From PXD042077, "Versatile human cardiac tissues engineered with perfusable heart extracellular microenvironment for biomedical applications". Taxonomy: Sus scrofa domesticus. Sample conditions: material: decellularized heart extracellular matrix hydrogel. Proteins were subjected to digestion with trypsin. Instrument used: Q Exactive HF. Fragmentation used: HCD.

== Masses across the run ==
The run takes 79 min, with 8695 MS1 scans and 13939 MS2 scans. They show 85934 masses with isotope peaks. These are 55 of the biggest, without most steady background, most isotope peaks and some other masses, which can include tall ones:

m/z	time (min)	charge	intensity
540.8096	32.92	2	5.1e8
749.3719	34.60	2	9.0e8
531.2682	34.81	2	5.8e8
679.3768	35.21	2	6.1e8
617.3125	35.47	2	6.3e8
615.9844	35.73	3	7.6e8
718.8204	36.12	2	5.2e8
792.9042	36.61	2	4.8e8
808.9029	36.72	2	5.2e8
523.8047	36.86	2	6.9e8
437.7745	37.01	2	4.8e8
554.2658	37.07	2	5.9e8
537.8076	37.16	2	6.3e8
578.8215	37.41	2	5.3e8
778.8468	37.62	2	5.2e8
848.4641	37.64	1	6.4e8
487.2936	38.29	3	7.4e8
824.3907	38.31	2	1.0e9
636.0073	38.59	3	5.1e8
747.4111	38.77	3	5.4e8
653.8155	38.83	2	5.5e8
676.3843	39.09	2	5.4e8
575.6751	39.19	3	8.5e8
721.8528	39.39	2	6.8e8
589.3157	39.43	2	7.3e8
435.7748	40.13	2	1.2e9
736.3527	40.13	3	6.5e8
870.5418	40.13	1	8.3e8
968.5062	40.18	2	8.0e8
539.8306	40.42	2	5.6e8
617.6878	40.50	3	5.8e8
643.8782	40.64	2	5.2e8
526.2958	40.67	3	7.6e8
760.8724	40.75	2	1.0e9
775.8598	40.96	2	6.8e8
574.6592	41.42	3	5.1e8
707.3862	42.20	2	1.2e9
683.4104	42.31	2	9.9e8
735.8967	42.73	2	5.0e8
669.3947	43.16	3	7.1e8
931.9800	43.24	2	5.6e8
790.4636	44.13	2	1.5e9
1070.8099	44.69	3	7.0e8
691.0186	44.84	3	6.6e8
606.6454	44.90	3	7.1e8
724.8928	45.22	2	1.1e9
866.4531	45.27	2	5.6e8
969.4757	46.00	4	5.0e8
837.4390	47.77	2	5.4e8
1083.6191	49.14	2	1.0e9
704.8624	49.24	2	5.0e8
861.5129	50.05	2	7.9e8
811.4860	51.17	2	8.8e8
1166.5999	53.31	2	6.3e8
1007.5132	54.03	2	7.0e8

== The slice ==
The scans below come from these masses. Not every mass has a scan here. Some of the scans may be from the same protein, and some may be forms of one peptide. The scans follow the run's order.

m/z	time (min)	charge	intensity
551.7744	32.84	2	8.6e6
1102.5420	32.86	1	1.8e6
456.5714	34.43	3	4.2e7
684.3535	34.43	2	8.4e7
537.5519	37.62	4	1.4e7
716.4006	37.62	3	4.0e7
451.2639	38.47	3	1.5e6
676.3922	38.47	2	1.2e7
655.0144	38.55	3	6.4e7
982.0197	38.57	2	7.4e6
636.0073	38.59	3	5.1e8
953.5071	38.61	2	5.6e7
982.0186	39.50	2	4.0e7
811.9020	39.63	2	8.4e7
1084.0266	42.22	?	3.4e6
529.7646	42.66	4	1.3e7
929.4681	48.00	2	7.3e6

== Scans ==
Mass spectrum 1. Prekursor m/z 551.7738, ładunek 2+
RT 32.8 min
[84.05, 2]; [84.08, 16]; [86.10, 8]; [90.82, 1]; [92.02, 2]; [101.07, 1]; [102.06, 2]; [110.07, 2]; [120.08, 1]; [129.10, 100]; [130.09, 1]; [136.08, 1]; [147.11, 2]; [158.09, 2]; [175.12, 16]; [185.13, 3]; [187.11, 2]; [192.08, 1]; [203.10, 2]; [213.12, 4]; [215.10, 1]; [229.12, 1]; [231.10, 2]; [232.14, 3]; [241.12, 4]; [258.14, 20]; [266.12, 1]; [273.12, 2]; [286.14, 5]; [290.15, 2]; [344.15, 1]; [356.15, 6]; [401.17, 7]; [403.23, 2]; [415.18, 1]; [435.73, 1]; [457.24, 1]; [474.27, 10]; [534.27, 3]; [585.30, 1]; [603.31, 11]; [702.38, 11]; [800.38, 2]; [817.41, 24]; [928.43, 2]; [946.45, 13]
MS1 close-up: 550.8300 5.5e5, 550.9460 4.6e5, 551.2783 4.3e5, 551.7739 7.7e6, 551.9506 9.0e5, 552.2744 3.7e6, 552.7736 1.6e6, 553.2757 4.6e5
Best hit: [+57.0215]-VEDVEALDR, 85%
Protein: Alpha-1,4 glucan phosphorylase (A0A4X1V5I1)
Peak labels:
  129.10 a1
  817.41 y7
  258.14 a2
  175.12 y1
  946.45 y8
  702.38 y6
  603.31 y5
  474.27 y4
  86.10 L/I immonium
  401.17 b3
  286.14 b2
  185.13 int. AL
  102.06 E immonium
  928.43 b8
  273.12 y2-NH3
  403.23 y3
  84.05 E-H2O immonium
  290.15 y2
  158.09 y1-NH3
  187.11 int. DV-CO
  800.38 y7-NH3
  344.15 int. EDV
  229.12 int. VE
  585.30 y5-H2O
  415.18 int. DVEA
  457.24 y4-NH3
  215.10 int. DV

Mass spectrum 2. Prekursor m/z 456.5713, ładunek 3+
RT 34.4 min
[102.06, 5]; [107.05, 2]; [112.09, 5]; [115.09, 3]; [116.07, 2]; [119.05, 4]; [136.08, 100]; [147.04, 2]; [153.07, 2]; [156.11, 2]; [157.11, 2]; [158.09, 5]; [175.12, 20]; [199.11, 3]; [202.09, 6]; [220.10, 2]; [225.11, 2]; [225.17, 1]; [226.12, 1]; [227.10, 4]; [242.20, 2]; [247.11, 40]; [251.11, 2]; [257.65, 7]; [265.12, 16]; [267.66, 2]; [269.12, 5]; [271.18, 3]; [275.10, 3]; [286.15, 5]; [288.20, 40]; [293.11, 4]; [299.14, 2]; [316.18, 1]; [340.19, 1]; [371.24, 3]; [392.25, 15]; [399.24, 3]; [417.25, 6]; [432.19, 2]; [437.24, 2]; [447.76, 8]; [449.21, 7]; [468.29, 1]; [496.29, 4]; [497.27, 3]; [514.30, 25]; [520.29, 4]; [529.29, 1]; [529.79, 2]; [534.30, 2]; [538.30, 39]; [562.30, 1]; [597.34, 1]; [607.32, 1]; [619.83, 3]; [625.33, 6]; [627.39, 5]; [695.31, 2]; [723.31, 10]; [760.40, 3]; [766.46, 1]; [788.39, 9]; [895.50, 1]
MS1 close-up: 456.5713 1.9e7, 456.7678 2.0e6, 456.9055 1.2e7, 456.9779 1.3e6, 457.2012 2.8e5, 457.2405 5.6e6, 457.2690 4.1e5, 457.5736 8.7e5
Best hit: EYYERLPELR, 99%
Protein: Alpha-1,4 glucan phosphorylase (A0A4X1V5I1)
Peak labels:
  136.08 Y immonium
  288.20 y2
  538.30 y8^2
  514.30 y4
  175.12 y1
  265.12 a2
  392.25 y6^2
  723.31 b5-H2O
  447.76 y7-H2O^2
  257.65 y4^2
  449.21 int. YER
  417.25 y3
  286.15 int. ER
  112.09 R-NH3 immonium
  627.39 y5
  102.06 a1
  158.09 y1-NH3
  293.11 b2
  227.10 int. PE
  496.29 y4-H2O
  271.18 y2-NH3
  619.83 y9^2
  275.10 b2-H2O
  497.27 y4-NH3
  399.24 y3-H2O
  199.11 int. PE-CO
  529.79 y8-NH3^2
  157.11 y1-H2O
  895.50 y7-NH3
  340.19 int. LPE
  562.30 int. YERL
  766.46 y6-NH3
  529.29 y8-H2O^2

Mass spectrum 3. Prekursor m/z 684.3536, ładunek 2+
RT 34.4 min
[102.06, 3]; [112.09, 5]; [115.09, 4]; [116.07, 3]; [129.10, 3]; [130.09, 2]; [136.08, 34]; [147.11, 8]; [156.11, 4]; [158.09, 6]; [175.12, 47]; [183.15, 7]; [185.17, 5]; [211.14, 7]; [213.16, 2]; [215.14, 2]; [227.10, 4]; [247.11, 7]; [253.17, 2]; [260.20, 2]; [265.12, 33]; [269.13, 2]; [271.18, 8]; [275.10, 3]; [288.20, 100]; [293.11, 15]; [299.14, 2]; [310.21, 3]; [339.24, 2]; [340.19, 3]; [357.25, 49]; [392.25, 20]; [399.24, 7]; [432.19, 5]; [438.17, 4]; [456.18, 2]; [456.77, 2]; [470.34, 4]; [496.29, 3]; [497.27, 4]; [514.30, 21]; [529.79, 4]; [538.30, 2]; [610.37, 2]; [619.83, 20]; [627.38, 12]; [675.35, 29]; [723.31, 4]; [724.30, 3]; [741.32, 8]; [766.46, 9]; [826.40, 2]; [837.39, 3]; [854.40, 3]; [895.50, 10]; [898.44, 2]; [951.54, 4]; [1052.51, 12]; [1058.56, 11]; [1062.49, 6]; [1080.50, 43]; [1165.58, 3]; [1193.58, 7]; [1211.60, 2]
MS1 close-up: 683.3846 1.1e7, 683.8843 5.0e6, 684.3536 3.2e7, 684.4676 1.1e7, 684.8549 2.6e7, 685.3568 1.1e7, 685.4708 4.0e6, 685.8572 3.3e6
Same neutral mass as scan 2, in a different charge state and at about the same time. Shared peaks include that scan's b2, y1, y2, y4, y5, y6^2, y8^2 and y9^2.
Best hit: EYYERLPELR, 99%
Protein: Alpha-1,4 glucan phosphorylase (A0A4X1V5I1)
Peak labels:
  288.20 y2
  175.12 y1
  1080.50 b8
  136.08 Y immonium
  265.12 a2
  675.35 parent-H2O^2
  514.30 y4
  392.25 y6^2
  619.83 y9^2
  293.11 b2
  1052.51 a8
  627.38 y5
  1058.56 y8-NH3
  895.50 y7-NH3
  766.46 y6-NH3
  271.18 y2-NH3
  741.32 b5
  183.15 int. LP-CO
  399.24 y3-H2O
  211.14 int. LP
  1193.58 b9
  158.09 y1-NH3
  1062.49 b8-H2O
  112.09 R-NH3 immonium
  497.27 y4-NH3
  529.79 y8-NH3^2
  227.10 int. PE
  438.17 b3-H2O
  723.31 b5-H2O
  854.40 b6
  275.10 b2-H2O
  1165.58 a9
  496.29 y4-H2O
  102.06 a1
  340.19 int. LPE
  826.40 a6
  538.30 y8^2
  456.18 b3
  456.77 y7^2

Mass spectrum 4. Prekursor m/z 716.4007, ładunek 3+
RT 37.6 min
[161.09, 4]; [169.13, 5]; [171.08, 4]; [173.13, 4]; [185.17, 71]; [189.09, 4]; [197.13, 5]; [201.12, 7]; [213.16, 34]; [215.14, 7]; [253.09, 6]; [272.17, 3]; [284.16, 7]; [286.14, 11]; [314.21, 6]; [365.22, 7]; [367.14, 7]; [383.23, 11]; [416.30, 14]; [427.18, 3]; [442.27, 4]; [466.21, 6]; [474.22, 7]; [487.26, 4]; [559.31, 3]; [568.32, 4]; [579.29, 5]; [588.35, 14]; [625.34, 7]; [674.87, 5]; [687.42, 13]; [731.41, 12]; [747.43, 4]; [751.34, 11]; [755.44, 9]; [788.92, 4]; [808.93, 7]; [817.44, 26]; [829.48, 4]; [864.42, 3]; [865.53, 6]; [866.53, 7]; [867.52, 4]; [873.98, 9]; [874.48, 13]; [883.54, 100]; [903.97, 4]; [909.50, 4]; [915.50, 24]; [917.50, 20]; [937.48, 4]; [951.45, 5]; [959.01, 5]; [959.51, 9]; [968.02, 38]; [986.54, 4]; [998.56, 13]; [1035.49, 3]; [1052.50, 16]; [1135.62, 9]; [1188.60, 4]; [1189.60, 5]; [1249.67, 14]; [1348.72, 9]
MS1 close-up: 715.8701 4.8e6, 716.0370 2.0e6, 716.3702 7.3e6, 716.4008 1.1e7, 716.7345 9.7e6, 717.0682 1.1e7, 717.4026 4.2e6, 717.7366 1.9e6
Best hit: LVTSIGDIVNHDPVVGDRLK, 99%
Protein: Alpha-1,4 glucan phosphorylase (A0A4X1V5I1)
Peak labels:
  883.54 y8
  185.17 a2
  968.02 y18^2
  213.16 b2
  817.44 y15^2
  917.50 y17^2
  588.35 y5
  1249.67 y11
  416.30 y3
  998.56 y9
  874.48 y16^2 iso1
  687.42 y6
  731.41 y13^2
  286.14 int. IGD
  383.23 b4-H2O
  959.51 y18-NH3^2
  873.98 y16^2
  1135.62 y10
  1348.72 y12
  625.34 y11^2
  367.14 int. NHD
  808.93 b16^2
  201.12 int. VT
  866.53 y8-H2O iso1
  865.53 y8-H2O
  253.09 int. HD
  314.21 b3
  466.21 int. VNHD
  959.01 y18-H2O^2
  674.87 y12^2
  169.13 int. PV-CO
  197.13 int. PV
  189.09 int. TS
  173.13 int. VT-CO
  161.09 int. TS-CO
  788.92 y14^2
  568.32 y10^2
  442.27 y8^2
  171.08 int. TS-H2O
  559.31 y10-H2O^2
Apparently also in the isolation window: ELSDAPAFISQPR [z=2] - y2 272.17, y4 487.26, y8 915.50, y9 986.54, y11 1188.60

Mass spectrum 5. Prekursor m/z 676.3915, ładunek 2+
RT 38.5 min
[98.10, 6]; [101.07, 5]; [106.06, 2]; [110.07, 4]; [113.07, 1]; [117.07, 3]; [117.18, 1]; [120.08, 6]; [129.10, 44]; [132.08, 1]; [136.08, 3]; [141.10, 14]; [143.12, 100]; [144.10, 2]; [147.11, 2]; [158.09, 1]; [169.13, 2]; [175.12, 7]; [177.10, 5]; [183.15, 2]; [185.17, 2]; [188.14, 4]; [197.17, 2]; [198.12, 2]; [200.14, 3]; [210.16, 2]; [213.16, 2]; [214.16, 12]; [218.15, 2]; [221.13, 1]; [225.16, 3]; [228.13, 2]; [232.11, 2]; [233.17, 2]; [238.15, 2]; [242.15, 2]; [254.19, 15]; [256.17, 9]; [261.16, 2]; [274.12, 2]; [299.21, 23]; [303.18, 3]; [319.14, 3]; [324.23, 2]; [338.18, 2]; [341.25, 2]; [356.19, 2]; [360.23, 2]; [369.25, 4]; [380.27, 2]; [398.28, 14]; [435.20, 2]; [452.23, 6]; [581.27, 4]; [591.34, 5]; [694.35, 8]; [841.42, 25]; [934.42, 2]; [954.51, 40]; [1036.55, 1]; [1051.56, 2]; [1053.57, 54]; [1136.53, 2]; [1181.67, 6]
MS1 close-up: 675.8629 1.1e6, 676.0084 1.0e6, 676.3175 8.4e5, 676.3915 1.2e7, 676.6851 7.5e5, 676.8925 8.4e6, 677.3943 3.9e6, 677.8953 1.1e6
Best hit: [+57.0215]-LKVIFLENYR, 85%
Protein: Alpha-1,4 glucan phosphorylase (A0A4X1V5I1)
Peak labels:
  143.12 a1
  1053.57 y8
  954.51 y7
  841.42 y6
  299.21 b2
  398.28 b3
  694.35 y5
  175.12 y1
  452.23 y3
  1181.67 y9
  120.08 F immonium
  591.34 y9^2
  581.27 y4
  136.08 Y immonium
  380.27 b3-H2O
  213.16 int. VI
  435.20 y3-NH3
  185.17 int. VI-CO
  261.16 int. IF
  360.23 int. VIF
  341.25 int. KVI
  233.17 int. IF-CO
  338.18 y2
  158.09 y1-NH3
  1036.55 y8-NH3

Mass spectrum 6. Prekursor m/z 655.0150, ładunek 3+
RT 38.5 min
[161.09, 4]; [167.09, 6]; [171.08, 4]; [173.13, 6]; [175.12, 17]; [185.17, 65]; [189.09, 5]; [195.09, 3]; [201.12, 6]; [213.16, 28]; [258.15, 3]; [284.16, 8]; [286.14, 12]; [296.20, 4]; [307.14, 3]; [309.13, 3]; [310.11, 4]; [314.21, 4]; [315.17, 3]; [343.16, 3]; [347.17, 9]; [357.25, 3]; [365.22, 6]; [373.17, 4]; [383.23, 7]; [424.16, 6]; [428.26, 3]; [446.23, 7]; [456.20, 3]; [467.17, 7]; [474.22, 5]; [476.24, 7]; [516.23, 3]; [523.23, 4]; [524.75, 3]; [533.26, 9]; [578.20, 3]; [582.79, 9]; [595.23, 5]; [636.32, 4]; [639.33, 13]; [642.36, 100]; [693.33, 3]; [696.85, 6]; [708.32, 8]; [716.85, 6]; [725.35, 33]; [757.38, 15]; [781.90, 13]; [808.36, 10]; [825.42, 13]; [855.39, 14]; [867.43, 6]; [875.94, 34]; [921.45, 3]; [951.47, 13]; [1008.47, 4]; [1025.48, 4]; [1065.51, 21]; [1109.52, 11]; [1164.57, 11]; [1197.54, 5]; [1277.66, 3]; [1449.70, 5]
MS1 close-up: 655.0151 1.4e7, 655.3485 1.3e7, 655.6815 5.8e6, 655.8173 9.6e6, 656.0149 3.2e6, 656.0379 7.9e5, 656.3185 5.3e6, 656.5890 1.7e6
Against scan 4, this peptide measures about 184.16 Da lighter. The peaks in common include that scan's b2 and b3. Moved by the same mass, divided by the ion's charge: that scan's y10 to 951.47 (y8 here), y10^2 to 476.24 (y8^2 here), y11 to 1065.51 (y9 here), y11^2 to 533.26 (y9^2 here), y12 to 1164.57 (y10 here).
Best hit: LVTSIGDIVNH[+57.0215]DPVVGDR, 90%
Protein: Alpha-1,4 glucan phosphorylase (A0A4X1V5I1)
Peak labels:
  642.36 y6
  185.17 a2
  875.94 y16^2
  725.35 y13^2
  213.16 b2
  1065.51 y9
  175.12 y1
  757.38 y7
  825.42 y15^2
  639.33 y11^2
  951.47 y8
  781.90 y14^2
  286.14 int. IGD
  1164.57 y10
  347.17 y3
  582.79 y10^2
  533.26 y9^2
  383.23 b4-H2O
  476.24 y8^2
  446.23 y4
  173.13 int. VT-CO
  716.85 y13-NH3^2
  867.43 y16-NH3^2
  201.12 int. VT
  424.16 int. NH[+57.0215]D
  696.85 y12^2
  1449.70 y13
  189.09 int. TS
  314.21 b3
  523.23 int. VNH[+57.0215]D
  373.17 int. SIGD
  310.11 int. H[+57.0215]D
  171.08 int. TS-H2O
  161.09 int. TS-CO
  296.20 b3-H2O
  309.13 int. NH[+57.0215]
  258.15 int. SIG
  524.75 y9-NH3^2
  1277.66 y11

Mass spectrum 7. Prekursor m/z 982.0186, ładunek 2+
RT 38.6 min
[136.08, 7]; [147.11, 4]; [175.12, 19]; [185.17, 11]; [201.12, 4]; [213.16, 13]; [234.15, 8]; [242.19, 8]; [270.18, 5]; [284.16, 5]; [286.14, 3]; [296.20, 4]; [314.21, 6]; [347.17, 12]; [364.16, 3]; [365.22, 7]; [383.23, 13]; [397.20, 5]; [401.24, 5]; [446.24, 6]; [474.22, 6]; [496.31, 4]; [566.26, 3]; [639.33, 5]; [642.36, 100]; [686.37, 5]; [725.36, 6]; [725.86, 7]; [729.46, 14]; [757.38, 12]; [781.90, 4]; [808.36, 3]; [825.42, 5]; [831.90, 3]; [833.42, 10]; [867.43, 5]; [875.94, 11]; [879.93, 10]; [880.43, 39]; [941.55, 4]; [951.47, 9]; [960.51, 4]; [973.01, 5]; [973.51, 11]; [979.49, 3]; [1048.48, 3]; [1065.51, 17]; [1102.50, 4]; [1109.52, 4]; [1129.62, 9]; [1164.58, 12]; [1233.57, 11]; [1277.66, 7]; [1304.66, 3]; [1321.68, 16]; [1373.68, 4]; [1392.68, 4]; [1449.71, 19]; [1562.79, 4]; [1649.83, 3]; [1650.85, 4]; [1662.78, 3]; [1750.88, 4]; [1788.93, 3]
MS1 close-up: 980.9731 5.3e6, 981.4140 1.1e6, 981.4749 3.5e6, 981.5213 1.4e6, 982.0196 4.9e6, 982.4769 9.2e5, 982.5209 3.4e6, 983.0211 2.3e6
The same neutral mass as scan 6, in a different charge state and at about the same time. Shared peaks include scan 6's y10, y11, y11^2, y13, y13^2, y14^2, y15^2 and y16^2.
Best hit: LVTSIGDIVNH[+57.0215]DPVVGDR, 90%
Protein: Alpha-1,4 glucan phosphorylase (A0A4X1V5I1)
Peak labels:
  642.36 y6
  1449.71 y13
  175.12 y1
  1065.51 y9
  1321.68 b12
  213.16 b2
  383.23 b4-H2O
  1164.58 y10
  347.17 y3
  757.38 y7
  875.94 y16^2
  185.17 a2
  973.51 parent-H2O^2 iso1
  951.47 y8
  1277.66 y11
  725.86 y13^2 iso1
  446.24 y4
  725.36 y13^2
  314.21 b3
  639.33 y11^2
  686.37 b7
  825.42 y15^2
  973.01 parent-H2O^2
  867.43 y16-NH3^2
  401.24 b4
  1562.79 y14
  496.31 b5-H2O
  1392.68 y12
  781.90 y14^2
  201.12 int. VT
  296.20 b3-H2O
  1750.88 y16
  1788.93 b17
  1304.66 b12-NH3
  1048.48 y9-NH3
  286.14 int. IGD
  1649.83 y15

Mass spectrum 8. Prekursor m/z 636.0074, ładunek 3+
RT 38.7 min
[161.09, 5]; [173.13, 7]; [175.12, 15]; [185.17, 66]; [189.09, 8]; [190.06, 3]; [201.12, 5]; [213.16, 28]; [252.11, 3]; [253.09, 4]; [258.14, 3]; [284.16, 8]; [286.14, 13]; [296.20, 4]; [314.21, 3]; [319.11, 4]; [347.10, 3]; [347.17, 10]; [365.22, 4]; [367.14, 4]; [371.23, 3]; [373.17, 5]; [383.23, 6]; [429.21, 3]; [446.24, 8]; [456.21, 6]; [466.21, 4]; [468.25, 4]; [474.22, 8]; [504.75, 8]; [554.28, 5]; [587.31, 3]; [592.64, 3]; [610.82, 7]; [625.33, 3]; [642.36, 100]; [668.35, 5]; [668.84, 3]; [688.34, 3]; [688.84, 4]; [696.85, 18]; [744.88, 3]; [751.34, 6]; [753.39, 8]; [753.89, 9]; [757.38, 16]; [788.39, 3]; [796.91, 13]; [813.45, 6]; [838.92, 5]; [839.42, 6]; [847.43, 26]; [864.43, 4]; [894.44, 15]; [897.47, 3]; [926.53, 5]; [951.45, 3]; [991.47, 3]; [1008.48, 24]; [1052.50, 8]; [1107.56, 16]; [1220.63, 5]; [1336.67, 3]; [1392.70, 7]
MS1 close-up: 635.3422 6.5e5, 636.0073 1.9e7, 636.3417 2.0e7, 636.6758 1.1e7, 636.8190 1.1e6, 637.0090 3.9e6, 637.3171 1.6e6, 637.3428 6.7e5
Compared with scan 7, this peptide measures about 57.02 Da lighter. Recurring here: scan 7's b2, b3, y1, y3, y4, y6 and y7. Moved by the same mass, divided by the ion's charge: scan 7's y8 to 894.44, y9 to 1008.48, y10 to 1107.56, y11 to 1220.63, y11^2 to 610.82.
Best hit: LVTSIGDIVNHDPVVGDR, 99%
Protein: Alpha-1,4 glucan phosphorylase (A0A4X1V5I1)
Peak labels:
  642.36 y6
  185.17 a2
  213.16 b2
  847.43 y16^2
  1008.48 y9
  696.85 y13^2
  757.38 y7
  1107.56 y10
  894.44 y8
  175.12 y1
  286.14 int. IGD
  796.91 y15^2
  347.17 y3
  753.89 y14^2 iso1
  504.75 y9^2
  753.39 y14^2
  189.09 int. TS
  446.24 y4
  610.82 y11^2
  173.13 int. VT-CO
  1392.70 y13
  383.23 b4-H2O
  839.42 y16-NH3^2 iso1
  201.12 int. VT
  838.92 y16-NH3^2
  1220.63 y11
  554.28 y10^2
  161.09 int. TS-CO
  373.17 int. SIGD
  466.21 int. VNHD
  253.09 int. HD
  367.14 int. NHD
  688.84 y13-NH3^2 iso1
  468.25 int. PVVGD
  296.20 b3-H2O
  252.11 int. NH
  314.21 b3
  688.34 y13-NH3^2
  788.39 y15-NH3^2
  429.21 y4-NH3
  991.47 y9-NH3
  744.88 y14-NH3^2
  625.33 y6-NH3
  258.14 int. SIG

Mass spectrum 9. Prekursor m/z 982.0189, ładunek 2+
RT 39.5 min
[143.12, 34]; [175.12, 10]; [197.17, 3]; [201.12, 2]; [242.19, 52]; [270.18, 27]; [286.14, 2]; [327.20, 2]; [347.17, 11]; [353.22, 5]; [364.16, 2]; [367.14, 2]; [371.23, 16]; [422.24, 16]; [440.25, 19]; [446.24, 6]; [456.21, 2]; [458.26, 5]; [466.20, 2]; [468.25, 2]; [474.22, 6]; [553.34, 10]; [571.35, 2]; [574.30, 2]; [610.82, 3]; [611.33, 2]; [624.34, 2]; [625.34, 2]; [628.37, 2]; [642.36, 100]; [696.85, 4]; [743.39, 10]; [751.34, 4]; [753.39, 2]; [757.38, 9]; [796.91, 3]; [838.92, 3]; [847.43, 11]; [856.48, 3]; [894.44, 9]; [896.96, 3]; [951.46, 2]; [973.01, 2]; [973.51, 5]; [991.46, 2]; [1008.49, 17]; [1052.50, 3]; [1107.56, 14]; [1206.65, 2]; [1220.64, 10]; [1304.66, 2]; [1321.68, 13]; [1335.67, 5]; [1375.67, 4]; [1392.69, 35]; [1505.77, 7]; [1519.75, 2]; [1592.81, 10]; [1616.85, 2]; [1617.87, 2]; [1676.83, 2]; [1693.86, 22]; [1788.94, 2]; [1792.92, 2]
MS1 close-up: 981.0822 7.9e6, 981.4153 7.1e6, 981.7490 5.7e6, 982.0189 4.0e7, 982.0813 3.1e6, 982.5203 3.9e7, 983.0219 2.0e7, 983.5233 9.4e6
Same neutral mass as scan 6, in a different charge state. A modification may sit on another residue here, which would move the fragments between the two sites. Recurring here: that scan's y1, y3, y4, y6 and y7.
Best hit: [+57.0215]-LVTSIGDIVNHDPVVGDR, 65%
Protein: Alpha-1,4 glucan phosphorylase (A0A4X1V5I1), if the peptide is right
Peak labels:
  642.36 y6
  242.19 a2
  1392.69 y13
  143.12 a1
  270.18 b2
  1693.86 y16
  440.25 b4-H2O
  1008.49 y9
  371.23 b3
  1107.56 y10
  1321.68 b12
  347.17 y3
  847.43 y16^2
  175.12 y1
  1220.64 y11
  553.34 b5-H2O
  1592.81 y15
  743.39 b7
  757.38 y7
  894.44 y8
  1505.77 y14
  446.24 y4
  1335.67 y12
  458.26 b4
  973.51 parent-NH3^2
  353.22 b3-H2O
  696.85 y13^2
  1375.67 y13-NH3
  796.91 y15^2
  838.92 y16-NH3^2
  610.82 y11^2
  856.48 b8
  896.96 y17^2
  367.14 int. NHD
  973.01 parent-H2O^2
  991.46 y9-NH3
  753.39 y14^2
  1206.65 b11
  625.34 y6-NH3
  624.34 y6-H2O
  286.14 int. IGD
  327.20 int. IVN
  1676.83 y16-NH3
  201.12 int. VT
  1304.66 b12-NH3
  1792.92 y17
  468.25 int. PVVGD
  628.37 b6
  466.20 int. VNHD
  571.35 b5

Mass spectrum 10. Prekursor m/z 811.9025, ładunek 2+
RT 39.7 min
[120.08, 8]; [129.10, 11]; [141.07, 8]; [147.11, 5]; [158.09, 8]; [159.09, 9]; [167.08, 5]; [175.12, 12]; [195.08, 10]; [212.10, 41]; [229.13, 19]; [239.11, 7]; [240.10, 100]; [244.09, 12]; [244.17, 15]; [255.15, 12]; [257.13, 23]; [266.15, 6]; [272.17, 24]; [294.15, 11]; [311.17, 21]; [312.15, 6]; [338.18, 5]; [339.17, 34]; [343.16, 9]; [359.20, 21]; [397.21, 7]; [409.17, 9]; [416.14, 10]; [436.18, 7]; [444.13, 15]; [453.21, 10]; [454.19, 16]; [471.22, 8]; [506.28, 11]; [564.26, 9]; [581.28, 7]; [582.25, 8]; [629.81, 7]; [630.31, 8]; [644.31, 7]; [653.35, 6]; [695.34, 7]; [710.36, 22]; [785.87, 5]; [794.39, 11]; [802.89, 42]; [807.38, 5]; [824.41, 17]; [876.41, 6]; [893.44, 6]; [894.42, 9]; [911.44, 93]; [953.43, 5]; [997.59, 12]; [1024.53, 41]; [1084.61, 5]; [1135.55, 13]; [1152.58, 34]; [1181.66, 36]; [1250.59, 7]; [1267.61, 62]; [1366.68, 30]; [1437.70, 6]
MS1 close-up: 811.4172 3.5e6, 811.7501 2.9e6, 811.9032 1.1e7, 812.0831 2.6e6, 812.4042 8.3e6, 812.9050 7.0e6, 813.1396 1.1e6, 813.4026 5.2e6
Best hit: no confident match

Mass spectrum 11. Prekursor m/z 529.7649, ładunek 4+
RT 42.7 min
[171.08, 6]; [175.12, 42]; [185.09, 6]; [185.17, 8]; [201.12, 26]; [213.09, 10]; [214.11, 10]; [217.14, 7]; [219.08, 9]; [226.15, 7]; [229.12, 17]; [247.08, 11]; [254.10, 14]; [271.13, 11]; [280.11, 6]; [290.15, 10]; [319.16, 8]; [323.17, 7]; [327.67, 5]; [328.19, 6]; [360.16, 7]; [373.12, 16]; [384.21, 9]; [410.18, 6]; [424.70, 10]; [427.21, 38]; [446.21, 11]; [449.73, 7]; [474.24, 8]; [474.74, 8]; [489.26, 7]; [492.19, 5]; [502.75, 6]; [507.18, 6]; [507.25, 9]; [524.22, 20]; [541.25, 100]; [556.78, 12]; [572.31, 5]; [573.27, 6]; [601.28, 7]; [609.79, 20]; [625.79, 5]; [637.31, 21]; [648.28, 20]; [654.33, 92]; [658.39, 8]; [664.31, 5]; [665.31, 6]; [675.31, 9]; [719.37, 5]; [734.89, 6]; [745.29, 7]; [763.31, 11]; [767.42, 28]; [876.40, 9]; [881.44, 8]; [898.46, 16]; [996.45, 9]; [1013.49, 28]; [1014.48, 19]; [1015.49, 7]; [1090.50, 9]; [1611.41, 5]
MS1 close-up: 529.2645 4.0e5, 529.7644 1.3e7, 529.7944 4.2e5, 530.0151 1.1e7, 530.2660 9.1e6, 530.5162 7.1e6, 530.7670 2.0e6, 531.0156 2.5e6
Best hit: KPDC[+57.0215]FKDLVDMLLNHDR, 99%
Protein: Alpha-1,4 glucan phosphorylase (A0A4X1V5I1)
Peak labels:
  541.25 y4
  654.33 y5
  175.12 y1
  427.21 y3
  767.42 y6
  1013.49 y8
  201.12 int. DL-CO
  637.31 y5-NH3
  524.22 y4-NH3
  648.28 b5
  609.79 b10^2
  229.12 int. DL
  898.46 y7
  373.12 int. PDC[+57.0215]
  556.78 y9^2
  446.21 b7^2
  247.08 int. DM
  271.13 y4^2
  763.31 int. PDC[+57.0215]FKD
  214.11 y3^2
  290.15 y2
  213.09 int. PD
  675.31 b11^2
  996.45 y8-NH3
  219.08 int. DM-CO
  384.21 y6^2
  507.25 y8^2
  319.16 y5-NH3^2
  226.15 b2
  601.28 b10-NH3^2
  360.16 int. DML
  323.17 b3-H2O
  449.73 y7^2
  734.89 y12^2
  410.18 y3-NH3
  185.09 int. PD-CO
  502.75 b8^2
  328.19 int. DLV
  327.67 y5^2

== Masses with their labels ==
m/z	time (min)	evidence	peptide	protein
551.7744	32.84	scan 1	[+57.0215]-VEDVEALDR	Alpha-1,4 glucan phosphorylase (A0A4X1V5I1)
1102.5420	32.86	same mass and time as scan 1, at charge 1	[+57.0215]-VEDVEALDR	Alpha-1,4 glucan phosphorylase (A0A4X1V5I1)
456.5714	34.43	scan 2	EYYERLPELR	Alpha-1,4 glucan phosphorylase (A0A4X1V5I1)
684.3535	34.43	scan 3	EYYERLPELR	Alpha-1,4 glucan phosphorylase (A0A4X1V5I1)
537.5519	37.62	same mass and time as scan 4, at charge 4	LVTSIGDIVNHDPVVGDRLK	Alpha-1,4 glucan phosphorylase (A0A4X1V5I1)
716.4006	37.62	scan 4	LVTSIGDIVNHDPVVGDRLK	Alpha-1,4 glucan phosphorylase (A0A4X1V5I1)
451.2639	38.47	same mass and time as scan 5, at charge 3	[+57.0215]-LKVIFLENYR	Alpha-1,4 glucan phosphorylase (A0A4X1V5I1)
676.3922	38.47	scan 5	[+57.0215]-LKVIFLENYR	Alpha-1,4 glucan phosphorylase (A0A4X1V5I1)
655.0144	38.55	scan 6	LVTSIGDIVNH[+57.0215]DPVVGDR	Alpha-1,4 glucan phosphorylase (A0A4X1V5I1)
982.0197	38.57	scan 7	LVTSIGDIVNH[+57.0215]DPVVGDR	Alpha-1,4 glucan phosphorylase (A0A4X1V5I1)
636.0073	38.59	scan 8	LVTSIGDIVNHDPVVGDR	Alpha-1,4 glucan phosphorylase (A0A4X1V5I1)
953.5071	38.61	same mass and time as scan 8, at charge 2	LVTSIGDIVNHDPVVGDR	Alpha-1,4 glucan phosphorylase (A0A4X1V5I1)
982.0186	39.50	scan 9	[+57.0215]-LVTSIGDIVNHDPVVGDR (uncertain)	Alpha-1,4 glucan phosphorylase (A0A4X1V5I1), if the peptide is right
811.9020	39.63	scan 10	unlabelled	-
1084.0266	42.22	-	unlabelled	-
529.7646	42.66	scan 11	KPDC[+57.0215]FKDLVDMLLNHDR	Alpha-1,4 glucan phosphorylase (A0A4X1V5I1)
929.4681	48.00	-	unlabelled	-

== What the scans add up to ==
- Scans 1, 2, 3, 4, 5, 6, 7, 8 and 11: 6 peptides of Alpha-1,4 glucan phosphorylase (A0A4X1V5I1). These scans cover residues 623-650, 716-724, 731-740 and 755-771 of its 843 residues. Scan 9 may belong here too.